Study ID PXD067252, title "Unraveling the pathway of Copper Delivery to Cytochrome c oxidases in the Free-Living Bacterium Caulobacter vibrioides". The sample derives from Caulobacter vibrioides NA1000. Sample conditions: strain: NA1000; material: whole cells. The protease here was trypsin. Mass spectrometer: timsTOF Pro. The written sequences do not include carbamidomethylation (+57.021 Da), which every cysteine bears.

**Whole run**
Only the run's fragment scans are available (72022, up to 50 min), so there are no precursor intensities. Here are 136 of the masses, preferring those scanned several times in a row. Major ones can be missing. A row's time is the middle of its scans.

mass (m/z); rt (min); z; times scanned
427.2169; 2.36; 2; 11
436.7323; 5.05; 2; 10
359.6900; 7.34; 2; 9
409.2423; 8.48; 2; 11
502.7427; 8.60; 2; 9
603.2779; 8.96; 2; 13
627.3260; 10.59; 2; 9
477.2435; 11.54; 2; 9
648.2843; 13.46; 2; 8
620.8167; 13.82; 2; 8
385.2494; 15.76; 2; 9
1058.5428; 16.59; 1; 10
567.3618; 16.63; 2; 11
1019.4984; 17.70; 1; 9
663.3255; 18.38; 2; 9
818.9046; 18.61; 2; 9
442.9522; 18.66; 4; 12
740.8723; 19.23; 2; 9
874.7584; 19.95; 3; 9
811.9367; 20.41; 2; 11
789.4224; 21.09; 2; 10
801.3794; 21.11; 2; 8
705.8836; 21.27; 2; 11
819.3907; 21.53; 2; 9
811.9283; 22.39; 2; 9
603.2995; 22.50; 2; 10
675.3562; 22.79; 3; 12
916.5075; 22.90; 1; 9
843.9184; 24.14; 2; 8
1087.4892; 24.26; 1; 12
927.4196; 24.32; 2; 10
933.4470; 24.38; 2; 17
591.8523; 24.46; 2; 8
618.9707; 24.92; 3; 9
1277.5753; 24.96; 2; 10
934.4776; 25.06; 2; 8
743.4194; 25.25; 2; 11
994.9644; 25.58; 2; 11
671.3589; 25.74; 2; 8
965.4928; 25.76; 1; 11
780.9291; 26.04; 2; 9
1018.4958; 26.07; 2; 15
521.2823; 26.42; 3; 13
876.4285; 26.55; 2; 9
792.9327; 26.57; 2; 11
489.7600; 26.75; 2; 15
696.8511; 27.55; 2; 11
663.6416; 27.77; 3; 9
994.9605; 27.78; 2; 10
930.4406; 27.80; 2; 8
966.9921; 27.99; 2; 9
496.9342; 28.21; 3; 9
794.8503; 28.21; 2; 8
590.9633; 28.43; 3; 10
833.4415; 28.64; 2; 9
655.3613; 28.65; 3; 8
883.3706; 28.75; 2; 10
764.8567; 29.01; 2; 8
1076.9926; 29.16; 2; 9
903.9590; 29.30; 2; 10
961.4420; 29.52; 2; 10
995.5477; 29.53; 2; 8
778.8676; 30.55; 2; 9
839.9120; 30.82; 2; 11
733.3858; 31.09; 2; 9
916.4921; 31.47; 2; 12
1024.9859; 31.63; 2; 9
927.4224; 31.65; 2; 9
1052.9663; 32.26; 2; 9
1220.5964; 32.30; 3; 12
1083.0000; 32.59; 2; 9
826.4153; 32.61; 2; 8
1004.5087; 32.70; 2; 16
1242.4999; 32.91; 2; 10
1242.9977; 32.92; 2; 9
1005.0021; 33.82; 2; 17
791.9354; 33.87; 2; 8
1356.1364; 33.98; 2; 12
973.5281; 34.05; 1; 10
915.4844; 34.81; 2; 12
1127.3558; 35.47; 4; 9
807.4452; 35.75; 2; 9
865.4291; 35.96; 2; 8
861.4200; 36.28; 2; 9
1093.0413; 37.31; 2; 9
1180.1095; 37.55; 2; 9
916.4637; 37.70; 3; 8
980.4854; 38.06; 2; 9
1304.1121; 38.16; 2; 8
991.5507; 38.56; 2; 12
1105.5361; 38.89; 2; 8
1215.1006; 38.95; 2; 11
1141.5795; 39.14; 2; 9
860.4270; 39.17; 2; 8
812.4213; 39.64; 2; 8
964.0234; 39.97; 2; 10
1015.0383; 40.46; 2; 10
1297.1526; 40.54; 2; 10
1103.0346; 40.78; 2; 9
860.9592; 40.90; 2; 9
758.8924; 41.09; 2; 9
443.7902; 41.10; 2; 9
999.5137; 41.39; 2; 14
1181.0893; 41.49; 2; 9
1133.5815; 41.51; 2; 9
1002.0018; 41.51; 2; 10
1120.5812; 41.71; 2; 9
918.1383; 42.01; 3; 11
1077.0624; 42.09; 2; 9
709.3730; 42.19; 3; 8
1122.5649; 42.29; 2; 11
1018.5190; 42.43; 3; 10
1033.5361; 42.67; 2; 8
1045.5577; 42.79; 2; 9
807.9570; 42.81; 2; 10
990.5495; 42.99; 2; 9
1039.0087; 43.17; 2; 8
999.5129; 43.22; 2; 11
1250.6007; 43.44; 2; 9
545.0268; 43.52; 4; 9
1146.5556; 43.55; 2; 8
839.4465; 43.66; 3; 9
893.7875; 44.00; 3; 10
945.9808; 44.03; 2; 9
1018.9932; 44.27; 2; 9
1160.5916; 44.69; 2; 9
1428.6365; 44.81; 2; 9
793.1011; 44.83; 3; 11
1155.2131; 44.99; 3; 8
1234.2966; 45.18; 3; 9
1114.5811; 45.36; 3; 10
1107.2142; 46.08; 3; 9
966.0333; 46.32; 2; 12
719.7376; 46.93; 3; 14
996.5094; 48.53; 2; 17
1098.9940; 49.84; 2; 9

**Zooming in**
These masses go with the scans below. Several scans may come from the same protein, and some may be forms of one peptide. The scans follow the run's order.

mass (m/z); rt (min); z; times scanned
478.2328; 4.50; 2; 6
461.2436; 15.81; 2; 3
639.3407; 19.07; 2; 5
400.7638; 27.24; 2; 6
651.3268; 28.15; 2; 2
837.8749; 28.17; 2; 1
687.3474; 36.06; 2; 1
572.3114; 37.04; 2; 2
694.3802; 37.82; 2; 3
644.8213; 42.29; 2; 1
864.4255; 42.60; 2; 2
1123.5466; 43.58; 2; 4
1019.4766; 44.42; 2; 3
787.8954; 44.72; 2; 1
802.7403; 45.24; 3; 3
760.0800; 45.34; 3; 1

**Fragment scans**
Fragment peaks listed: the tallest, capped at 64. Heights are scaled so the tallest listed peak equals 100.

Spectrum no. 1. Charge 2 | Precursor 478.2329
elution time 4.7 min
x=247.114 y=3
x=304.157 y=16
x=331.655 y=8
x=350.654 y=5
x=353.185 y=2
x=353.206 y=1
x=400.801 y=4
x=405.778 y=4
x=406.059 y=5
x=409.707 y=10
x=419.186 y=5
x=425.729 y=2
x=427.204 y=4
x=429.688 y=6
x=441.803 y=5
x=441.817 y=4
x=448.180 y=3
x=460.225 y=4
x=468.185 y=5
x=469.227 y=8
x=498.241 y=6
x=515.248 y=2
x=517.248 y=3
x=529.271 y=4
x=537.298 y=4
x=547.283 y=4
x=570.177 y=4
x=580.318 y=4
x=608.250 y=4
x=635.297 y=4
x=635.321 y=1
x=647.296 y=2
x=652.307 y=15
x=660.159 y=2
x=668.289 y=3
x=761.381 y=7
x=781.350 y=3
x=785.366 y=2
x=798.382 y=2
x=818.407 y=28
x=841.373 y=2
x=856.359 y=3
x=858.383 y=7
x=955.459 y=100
Matches:
1. HGVDKDER (confidence 0.99)
Explained peaks: y2 = 304.16, y5(2+) = 331.66, y7(2+) = 409.71, y3 = 419.19, prec-18(2+) = 469.23, y4-18 = 529.27, y4 = 547.28, b6 = 652.31, y6 = 761.38, b7 = 781.35, y7 = 818.41, prec = 955.46

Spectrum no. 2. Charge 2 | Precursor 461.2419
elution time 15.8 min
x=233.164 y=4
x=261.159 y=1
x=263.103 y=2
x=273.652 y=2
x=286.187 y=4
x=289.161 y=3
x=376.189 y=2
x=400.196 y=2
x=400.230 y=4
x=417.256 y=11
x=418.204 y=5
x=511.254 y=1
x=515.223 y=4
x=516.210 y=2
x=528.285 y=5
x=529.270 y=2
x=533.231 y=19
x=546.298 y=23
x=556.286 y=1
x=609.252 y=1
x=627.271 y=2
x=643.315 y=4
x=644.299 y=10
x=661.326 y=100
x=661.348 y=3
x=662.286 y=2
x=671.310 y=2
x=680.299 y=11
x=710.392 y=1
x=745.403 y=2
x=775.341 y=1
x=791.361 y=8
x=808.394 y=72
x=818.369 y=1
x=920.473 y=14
Matches:
1. LFDENRK (confidence 0.99)
Explained peaks: a2 = 233.16, b2 = 261.16, int(FD) = 263.10, y4(2+) = 273.65, y2-17 = 286.19, b3 = 376.19, int(ENR) = 400.20, y3-17 = 400.23, y3 = 417.26, int(DENR) = 515.22, y4-18 = 528.29, y4-17 = 529.27, y4 = 546.30, y5-18 = 643.32, y5-17 = 644.30, y5 = 661.33, y6-17 = 791.36, y6 = 808.39

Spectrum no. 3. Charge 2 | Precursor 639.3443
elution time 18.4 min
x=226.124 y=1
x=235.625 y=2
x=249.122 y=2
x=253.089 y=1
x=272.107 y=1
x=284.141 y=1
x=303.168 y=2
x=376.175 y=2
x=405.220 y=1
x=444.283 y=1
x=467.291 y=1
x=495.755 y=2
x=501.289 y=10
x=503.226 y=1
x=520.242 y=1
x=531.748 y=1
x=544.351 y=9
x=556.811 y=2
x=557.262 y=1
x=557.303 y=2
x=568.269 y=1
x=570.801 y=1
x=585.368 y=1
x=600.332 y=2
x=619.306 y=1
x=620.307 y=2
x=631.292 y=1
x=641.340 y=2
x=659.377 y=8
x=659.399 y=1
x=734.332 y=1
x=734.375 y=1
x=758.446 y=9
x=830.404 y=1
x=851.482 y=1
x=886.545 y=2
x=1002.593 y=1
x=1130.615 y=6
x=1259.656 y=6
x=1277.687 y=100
Matches:
1. FEDKVDKLQR (confidence 0.99)
Explained peaks: a2 = 249.12, y8(2+) = 501.29, b4 = 520.24, y4 = 544.35, y9-18(2+) = 556.81, y9-17(2+) = 557.30, b5 = 619.31, y5 = 659.38, b6 = 734.33, y6 = 758.45, y7 = 886.55, y9 = 1130.62, prec = 1277.69

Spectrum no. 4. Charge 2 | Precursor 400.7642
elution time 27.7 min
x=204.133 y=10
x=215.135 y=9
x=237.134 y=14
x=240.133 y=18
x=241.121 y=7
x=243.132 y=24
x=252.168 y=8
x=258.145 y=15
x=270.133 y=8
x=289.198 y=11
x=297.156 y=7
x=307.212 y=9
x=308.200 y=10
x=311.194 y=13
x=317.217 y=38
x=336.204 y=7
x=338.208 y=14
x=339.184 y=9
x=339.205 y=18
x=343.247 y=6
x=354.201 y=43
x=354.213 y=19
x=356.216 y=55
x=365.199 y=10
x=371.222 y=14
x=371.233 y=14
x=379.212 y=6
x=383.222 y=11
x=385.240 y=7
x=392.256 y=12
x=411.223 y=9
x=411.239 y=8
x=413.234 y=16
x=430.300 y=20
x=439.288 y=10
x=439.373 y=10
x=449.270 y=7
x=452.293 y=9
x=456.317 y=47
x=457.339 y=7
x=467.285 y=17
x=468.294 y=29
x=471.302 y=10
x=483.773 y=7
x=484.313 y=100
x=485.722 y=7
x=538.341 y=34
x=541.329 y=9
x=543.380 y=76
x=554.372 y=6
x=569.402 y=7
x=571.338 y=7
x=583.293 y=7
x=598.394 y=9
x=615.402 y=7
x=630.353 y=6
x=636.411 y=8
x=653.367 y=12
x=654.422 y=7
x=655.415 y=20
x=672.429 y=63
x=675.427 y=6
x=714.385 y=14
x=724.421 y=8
Matches:
1. KELLIGK (confidence 0.99)
Explained peaks: y2 = 204.13, b2-18 = 240.13, b2-17 = 241.12, int(EL) = 243.13, b2 = 258.15, y3 = 317.22, int(ELL-18) = 338.21, b3-17 = 354.20, int(ELL) = 356.22, b3 = 371.23, prec-17(2+) = 392.26, y4 = 430.30, a4 = 456.32, b4-17 = 467.29, b4 = 484.31, y5 = 543.38, b6-18 = 636.41, b6 = 654.42, y6-17 = 655.42, y6 = 672.43

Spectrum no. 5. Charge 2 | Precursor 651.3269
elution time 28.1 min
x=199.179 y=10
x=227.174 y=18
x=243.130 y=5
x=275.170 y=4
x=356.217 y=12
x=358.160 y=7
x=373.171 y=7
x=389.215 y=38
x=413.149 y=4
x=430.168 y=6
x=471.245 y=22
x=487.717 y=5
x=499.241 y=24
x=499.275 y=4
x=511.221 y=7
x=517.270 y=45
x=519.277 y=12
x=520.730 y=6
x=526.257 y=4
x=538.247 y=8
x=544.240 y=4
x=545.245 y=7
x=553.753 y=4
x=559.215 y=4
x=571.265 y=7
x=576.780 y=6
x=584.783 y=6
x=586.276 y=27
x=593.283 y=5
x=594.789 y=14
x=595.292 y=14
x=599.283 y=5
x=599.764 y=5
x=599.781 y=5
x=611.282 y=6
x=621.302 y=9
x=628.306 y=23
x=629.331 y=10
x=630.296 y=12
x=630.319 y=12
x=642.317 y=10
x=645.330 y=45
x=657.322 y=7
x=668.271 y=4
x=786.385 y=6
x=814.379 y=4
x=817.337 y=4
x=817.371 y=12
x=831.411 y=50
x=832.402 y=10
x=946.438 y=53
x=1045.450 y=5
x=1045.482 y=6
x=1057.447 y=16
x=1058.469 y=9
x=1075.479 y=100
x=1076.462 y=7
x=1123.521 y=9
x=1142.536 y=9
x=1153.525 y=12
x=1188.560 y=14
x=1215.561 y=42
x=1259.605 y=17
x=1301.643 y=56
Matches:
1. LLEDWQQGGQK (confidence 0.99)
Explained peaks: a2 = 199.18, b2 = 227.17, y2 = 275.17, b3 = 356.22, int(LED) = 358.16, y4 = 389.22, b4 = 471.25, y5 = 517.27, y9(2+) = 538.25, int(LEDW) = 544.24, int(EDWQ) = 559.22, y10-17(2+) = 586.28, y10(2+) = 594.79, y10(2+) M+1 = 595.29, y6-17 = 628.31, a5 = 629.33, prec-18(2+) = 642.32, y6 = 645.33, b5 = 657.32, y7-17 = 814.38, y7 = 831.41, y8 = 946.44, y9 = 1075.48, y10 = 1188.56, prec = 1301.64

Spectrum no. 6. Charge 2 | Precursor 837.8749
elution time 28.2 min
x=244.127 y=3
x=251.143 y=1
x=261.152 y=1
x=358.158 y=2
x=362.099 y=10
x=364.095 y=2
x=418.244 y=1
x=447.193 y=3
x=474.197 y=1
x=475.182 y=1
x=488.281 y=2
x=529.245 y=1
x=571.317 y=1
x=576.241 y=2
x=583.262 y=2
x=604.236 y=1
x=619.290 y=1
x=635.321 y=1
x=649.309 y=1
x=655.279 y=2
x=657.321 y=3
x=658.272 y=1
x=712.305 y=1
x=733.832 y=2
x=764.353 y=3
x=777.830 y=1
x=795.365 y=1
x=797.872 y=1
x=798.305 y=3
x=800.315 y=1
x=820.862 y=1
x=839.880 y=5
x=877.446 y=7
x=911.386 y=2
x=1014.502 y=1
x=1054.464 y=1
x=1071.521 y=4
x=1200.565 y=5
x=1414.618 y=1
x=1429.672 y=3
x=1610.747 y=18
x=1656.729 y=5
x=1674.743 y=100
Matches:
1. MDDIEGHLEM[Oxidation]AGVNK (confidence 0.99)
Explained peaks: y2-17 = 244.13, y2 = 261.15, int(DIE) = 358.16, b3 = 362.10, b8-18(2+) = 447.19, b4 = 475.18, y5 = 488.28, y6-64 = 571.32, b5 = 604.24, y6 = 635.32, y12(2+) = 657.32, b12(2+) = 658.27, y7 = 764.35, b7 = 798.31, y8 = 877.45, b8 = 911.39, y9 = 1014.50, y10 = 1071.52, y11 = 1200.57, b13 = 1414.62, prec = 1674.74

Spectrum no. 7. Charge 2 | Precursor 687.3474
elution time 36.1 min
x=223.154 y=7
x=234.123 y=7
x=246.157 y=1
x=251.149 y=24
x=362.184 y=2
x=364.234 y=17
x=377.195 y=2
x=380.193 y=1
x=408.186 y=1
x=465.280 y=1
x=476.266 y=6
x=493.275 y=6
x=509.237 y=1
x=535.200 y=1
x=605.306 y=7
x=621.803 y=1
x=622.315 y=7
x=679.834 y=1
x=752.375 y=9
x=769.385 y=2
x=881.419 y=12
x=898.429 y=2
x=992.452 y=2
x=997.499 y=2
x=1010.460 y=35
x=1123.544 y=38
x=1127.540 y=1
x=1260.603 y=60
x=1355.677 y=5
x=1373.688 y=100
Matches:
1. IHIEEFEVMAR (confidence 0.99)
Explained peaks: a2 = 223.15, y2 = 246.16, b2 = 251.15, int(HIE-18) = 362.18, b3 = 364.23, y3 = 377.20, int(HIE) = 380.19, a4 = 465.28, y4 = 476.27, b4 = 493.28, int(HIEE) = 509.24, int(EEFE) = 535.20, y5 = 605.31, y10-18(2+) = 621.80, b5 = 622.32, y6 = 752.38, b6 = 769.39, y7 = 881.42, b7 = 898.43, y8-18 = 992.45, b8 = 997.50, y8 = 1010.46, y9 = 1123.54, y10 = 1260.60, prec = 1373.69

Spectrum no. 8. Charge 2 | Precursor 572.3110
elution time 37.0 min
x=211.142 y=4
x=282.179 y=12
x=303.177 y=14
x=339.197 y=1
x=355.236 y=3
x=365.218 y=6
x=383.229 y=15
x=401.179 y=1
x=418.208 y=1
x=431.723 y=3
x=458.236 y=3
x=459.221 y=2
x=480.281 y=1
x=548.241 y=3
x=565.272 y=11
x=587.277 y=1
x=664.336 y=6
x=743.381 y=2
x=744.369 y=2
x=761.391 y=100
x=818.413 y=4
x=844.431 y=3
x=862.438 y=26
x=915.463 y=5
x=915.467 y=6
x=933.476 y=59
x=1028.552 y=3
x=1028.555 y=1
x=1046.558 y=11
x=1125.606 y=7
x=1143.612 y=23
Matches:
1. PIATPVFDGAR (confidence 0.99)
Explained peaks: b2 = 211.14, b3 = 282.18, y3 = 303.18, a4 = 355.24, b4-18 = 365.22, b4 = 383.23, y4-17 = 401.18, y4 = 418.21, y8(2+) = 431.72, y9-18(2+) = 458.24, int(PVFD) = 459.22, b5 = 480.28, y5-17 = 548.24, y5 = 565.27, int(PVFDGA) = 587.28, y6 = 664.34, y7-18 = 743.38, y7-17 = 744.37, y7 = 761.39, y8-18 = 844.43, y8 = 862.44, y9-18 = 915.47, y9 = 933.48, y10-18 = 1028.55, y10 = 1046.56, prec = 1143.61

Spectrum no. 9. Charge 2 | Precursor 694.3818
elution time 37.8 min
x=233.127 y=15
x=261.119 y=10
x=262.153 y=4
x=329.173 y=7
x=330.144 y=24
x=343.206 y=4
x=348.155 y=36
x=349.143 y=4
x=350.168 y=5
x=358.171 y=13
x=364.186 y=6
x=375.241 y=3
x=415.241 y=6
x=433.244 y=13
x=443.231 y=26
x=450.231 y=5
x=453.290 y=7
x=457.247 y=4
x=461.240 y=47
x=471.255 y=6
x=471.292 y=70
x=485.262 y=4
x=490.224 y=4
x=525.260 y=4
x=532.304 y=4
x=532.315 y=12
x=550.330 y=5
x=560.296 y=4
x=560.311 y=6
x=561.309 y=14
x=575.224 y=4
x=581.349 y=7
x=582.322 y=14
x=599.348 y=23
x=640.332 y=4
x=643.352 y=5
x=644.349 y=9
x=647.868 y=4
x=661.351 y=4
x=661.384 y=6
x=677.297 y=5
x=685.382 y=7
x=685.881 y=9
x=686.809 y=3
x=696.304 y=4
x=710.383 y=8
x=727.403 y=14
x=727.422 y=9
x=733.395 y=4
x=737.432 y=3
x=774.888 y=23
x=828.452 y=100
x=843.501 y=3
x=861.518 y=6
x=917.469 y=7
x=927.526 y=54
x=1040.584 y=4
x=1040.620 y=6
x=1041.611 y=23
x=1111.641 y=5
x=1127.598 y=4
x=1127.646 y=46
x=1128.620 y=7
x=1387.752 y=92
Matches:
1. PYSLVTQQPLGGK (confidence 0.99)
Explained peaks: a2 = 233.13, b2 = 261.12, b3-18 = 330.14, b3 = 348.16, int(TQQ) = 358.17, int(YSL) = 364.19, a4 = 433.24, b4-18 = 443.23, b4 = 461.24, y5 = 471.29, a5 = 532.32, b5 = 560.31, y6-17 = 582.32, y6 = 599.35, b6-18 = 643.35, b6 = 661.35, prec-18(2+) = 685.38, prec-17(2+) = 685.88, y7-17 = 710.38, y7 = 727.40, y8 = 828.45, b8 = 917.47, y9 = 927.53, y10 = 1040.62, b10 = 1127.60, y11 = 1127.65, prec = 1387.75

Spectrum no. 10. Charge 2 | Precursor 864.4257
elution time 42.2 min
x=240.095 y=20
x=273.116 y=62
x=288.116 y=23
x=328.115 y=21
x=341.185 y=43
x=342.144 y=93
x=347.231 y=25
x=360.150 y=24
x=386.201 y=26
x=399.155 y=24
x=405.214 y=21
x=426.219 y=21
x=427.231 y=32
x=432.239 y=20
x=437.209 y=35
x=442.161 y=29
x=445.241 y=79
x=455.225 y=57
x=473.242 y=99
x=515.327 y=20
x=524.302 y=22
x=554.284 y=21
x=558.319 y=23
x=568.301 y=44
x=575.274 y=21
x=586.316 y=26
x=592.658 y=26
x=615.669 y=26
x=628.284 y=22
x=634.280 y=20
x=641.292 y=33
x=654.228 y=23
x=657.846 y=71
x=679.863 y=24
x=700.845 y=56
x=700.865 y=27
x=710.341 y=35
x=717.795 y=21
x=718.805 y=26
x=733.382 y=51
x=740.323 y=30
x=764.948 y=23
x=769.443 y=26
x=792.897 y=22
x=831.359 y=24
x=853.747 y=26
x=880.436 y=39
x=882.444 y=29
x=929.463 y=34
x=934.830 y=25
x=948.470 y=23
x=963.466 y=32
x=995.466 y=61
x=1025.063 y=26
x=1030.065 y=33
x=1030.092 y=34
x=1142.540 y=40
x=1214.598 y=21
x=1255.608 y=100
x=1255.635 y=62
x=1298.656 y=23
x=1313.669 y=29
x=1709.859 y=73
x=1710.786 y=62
Matches:
1. SGQSILFDGLTGEQ[Deamidated]FK (confidence 0.80)
Explained peaks: b3 = 273.12, int(TGE) = 288.12, b4-18 = 342.14, b4 = 360.15, int(GQSI) = 386.20, y3-18 = 405.21, a5 = 445.24, b5-18 = 455.23, b5 = 473.24, a6 = 558.32, b6-18 = 568.30, b6 = 586.32, y6 = 710.34, b7 = 733.38, y8 = 880.44, y9 = 995.47, y10 = 1142.54, y11 = 1255.61

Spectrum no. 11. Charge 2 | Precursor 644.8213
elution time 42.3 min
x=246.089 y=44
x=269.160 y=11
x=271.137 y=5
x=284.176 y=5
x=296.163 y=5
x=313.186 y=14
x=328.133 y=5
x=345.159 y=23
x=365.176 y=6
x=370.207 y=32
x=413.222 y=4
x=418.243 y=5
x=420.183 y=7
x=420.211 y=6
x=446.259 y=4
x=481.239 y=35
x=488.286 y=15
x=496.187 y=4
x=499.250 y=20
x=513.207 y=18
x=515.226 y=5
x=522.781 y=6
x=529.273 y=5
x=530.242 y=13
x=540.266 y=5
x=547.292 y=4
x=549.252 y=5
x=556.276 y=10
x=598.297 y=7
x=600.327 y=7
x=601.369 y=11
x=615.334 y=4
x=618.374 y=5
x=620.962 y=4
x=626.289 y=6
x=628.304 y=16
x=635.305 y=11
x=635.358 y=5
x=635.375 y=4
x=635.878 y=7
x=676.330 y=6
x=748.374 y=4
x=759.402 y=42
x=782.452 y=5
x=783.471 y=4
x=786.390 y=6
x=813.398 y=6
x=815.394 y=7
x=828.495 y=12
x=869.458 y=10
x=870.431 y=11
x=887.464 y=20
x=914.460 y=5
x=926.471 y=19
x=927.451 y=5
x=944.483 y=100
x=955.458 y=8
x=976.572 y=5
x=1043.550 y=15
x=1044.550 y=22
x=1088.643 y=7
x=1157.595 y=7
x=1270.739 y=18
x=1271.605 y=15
Matches:
1. MNVGQIFETHL (confidence 0.99)
Explained peaks: b2 = 246.09, y2 = 269.16, int(NVG) = 271.14, b3-17 = 328.13, b3 = 345.16, y3 = 370.21, y4-18 = 481.24, y4 = 499.25, b5-17 = 513.21, int(FETH) = 515.23, b5 = 530.24, b6-17 = 626.29, y5-18 = 628.30, y6 = 759.40, y7-18 = 869.46, y7-17 = 870.43, y7 = 887.46, y8-18 = 926.47, y8-17 = 927.45, y8 = 944.48, y9 = 1043.55, y10 = 1157.60

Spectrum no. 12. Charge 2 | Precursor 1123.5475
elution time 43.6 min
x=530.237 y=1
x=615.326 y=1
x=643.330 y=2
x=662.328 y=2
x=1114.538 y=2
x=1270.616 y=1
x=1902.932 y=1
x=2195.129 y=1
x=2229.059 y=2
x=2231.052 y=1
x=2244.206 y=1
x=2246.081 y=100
Matches:
1. MNVGQIFETHLGWACANLGK (confidence 0.60)
Explained peaks: b5 = 530.24, a6 = 615.33, b6 = 643.33, y6 = 662.33, prec-18(2+) = 1114.54, b11 = 1270.62, prec = 2246.08

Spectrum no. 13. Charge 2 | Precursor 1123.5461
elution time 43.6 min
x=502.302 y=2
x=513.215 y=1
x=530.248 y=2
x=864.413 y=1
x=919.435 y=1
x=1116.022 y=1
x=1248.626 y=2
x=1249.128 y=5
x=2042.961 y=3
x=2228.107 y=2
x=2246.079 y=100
Matches:
1. MNVGQIFETHLGWACANLGK (confidence 0.60)
Explained peaks: y5 = 502.30, b5-17 = 513.22, b5 = 530.25, b8 = 919.44, b18 = 2042.96, prec = 2246.08

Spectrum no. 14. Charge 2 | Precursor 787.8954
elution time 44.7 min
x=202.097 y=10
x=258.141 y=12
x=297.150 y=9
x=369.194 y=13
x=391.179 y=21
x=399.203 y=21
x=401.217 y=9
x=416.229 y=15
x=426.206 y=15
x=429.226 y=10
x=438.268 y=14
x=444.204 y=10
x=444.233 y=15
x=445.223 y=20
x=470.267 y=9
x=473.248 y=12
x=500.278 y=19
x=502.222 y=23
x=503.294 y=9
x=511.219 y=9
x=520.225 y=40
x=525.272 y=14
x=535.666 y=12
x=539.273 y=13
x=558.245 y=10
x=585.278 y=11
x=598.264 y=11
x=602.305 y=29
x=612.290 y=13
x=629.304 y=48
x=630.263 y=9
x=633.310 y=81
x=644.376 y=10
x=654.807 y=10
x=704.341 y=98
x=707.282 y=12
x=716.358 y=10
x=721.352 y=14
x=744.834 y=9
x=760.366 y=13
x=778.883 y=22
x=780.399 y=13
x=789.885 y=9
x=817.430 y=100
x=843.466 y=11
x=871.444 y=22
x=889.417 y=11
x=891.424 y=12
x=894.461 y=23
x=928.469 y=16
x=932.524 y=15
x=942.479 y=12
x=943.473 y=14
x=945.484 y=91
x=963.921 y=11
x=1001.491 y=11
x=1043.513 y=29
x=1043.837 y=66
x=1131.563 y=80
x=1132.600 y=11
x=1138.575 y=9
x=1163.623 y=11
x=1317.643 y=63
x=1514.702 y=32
Matches:
1. SGLWWQIALEDEK (confidence 0.99)
Explained peaks: b3 = 258.14, y3 = 391.18, b4-18 = 426.21, y8(2+) = 473.25, y4-18 = 502.22, y4 = 520.23, b5-18 = 612.29, y5 = 633.31, y6 = 704.34, prec-18(2+) = 778.88, y7 = 817.43, b7 = 871.44, y8-17 = 928.47, b8 = 942.48, y8 = 945.48, y9 = 1131.56, y10 = 1317.64

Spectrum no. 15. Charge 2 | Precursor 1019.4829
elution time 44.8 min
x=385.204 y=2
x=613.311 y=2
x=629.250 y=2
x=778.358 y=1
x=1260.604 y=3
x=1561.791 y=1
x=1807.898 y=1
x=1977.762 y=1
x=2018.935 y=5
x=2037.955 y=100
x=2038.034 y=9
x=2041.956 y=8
Matches:
1. DDVFTSIHIEEFEVMAR (confidence 0.60)
Explained peaks: b7 = 778.36, y10 = 1260.60, y13 = 1561.79, y15 = 1807.90, prec = 2037.96

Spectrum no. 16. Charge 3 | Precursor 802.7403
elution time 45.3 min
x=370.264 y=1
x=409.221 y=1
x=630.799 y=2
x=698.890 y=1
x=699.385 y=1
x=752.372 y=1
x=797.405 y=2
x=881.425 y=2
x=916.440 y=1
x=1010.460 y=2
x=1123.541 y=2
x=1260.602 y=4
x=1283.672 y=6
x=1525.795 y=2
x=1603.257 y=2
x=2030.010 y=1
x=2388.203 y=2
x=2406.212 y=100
Relative to scan 7, the neutral mass is about 1032.52 Da heavier. Shared peaks include scan 7's y6, y7, y8, y9 and y10. Moved by the same mass: that scan's b2 to 1283.67 (b11 here), b4 to 1525.80 (b13 here), b8 to 2030.01 (b17 here).
Matches:
1. IVRDDVFTSIHIEEFEVMAR (confidence 0.90)
Explained peaks: y10(2+) = 630.80, b12(2+) = 698.89, y6 = 752.37, y7 = 881.43, y8 = 1010.46, y9 = 1123.54, y10 = 1260.60, b11 = 1283.67, b13 = 1525.80, b17 = 2030.01, prec = 2406.21

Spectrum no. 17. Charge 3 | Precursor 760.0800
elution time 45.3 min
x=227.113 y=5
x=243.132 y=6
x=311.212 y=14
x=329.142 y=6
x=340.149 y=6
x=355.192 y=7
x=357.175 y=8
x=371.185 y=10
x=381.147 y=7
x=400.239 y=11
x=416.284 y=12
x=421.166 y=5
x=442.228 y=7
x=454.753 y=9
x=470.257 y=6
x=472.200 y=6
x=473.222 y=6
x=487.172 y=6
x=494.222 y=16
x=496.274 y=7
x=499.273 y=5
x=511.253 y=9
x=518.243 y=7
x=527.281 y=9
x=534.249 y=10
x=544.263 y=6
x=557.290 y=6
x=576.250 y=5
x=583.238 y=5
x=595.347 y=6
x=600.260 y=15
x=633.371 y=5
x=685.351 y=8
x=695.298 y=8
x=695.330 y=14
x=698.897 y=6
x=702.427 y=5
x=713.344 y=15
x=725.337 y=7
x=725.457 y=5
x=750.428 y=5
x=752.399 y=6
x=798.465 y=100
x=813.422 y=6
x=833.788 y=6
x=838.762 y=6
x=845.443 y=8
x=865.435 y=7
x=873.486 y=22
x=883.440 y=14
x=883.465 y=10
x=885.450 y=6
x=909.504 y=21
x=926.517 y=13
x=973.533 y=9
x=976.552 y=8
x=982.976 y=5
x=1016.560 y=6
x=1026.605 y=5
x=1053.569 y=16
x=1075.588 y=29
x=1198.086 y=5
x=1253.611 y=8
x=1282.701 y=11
Matches:
1. NLDEAGIVAIGAEVQPGDILVGK (confidence 0.90)
Explained peaks: int(EVQ) = 357.18, y4 = 416.28, y9-18(2+) = 454.75, b4 = 472.20, int(PGDIL) = 496.27, b6-17 = 583.24, b6 = 600.26, a7 = 685.35, b7-18 = 695.33, b7 = 713.34, y8 = 798.47, b9-18 = 865.44, b9 = 883.44, y9-17 = 909.50, y9 = 926.52, b11 = 1053.57, b13 = 1253.61, y13 = 1282.70

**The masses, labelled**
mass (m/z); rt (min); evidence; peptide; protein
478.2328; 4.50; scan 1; HGVDKDER; rpoB
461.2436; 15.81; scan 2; LFDENRK; rpoB
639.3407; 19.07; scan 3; FEDKVDKLQR; rpoB
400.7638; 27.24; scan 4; KELLIGK; rpoB
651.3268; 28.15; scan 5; LLEDWQQGGQK; rpoB
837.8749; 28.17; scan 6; MDDIEGHLEM[Oxidation]AGVNK; rpoB
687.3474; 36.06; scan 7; IHIEEFEVMAR; rpoB
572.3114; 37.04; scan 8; PIATPVFDGAR; rpoB
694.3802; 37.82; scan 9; PYSLVTQQPLGGK; rpoB
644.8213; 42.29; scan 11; MNVGQIFETHL; rpoB
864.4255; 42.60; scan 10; SGQSILFDGLTGEQ[Deamidated]FK (uncertain); rpoB, if the peptide is right
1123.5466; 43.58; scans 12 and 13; MNVGQIFETHLGWACANLGK (uncertain); rpoB, if the peptide is right
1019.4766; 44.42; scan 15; DDVFTSIHIEEFEVMAR (uncertain); rpoB, if the peptide is right
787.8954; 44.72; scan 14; SGLWWQIALEDEK; rpoB
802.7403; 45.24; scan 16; IVRDDVFTSIHIEEFEVMAR; rpoB
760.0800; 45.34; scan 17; NLDEAGIVAIGAEVQPGDILVGK; rpoB

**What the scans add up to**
- Scans 1, 2, 3, 4, 5, 6, 7, 8, 9, 11, 14, 16 and 17: 13 peptides of DNA-directed RNA polymerase subunit beta (rpoB, B8GZW7). These scans cover residues 828-847, 870-892, 943-950, 982-988, 1012-1024, 1035-1041, 1047-1056, 1125-1135, 1149-1159, 1195-1220 and 1264-1276 of its 1356 residues. Scans 10, 12, 13 and 15 may belong here too.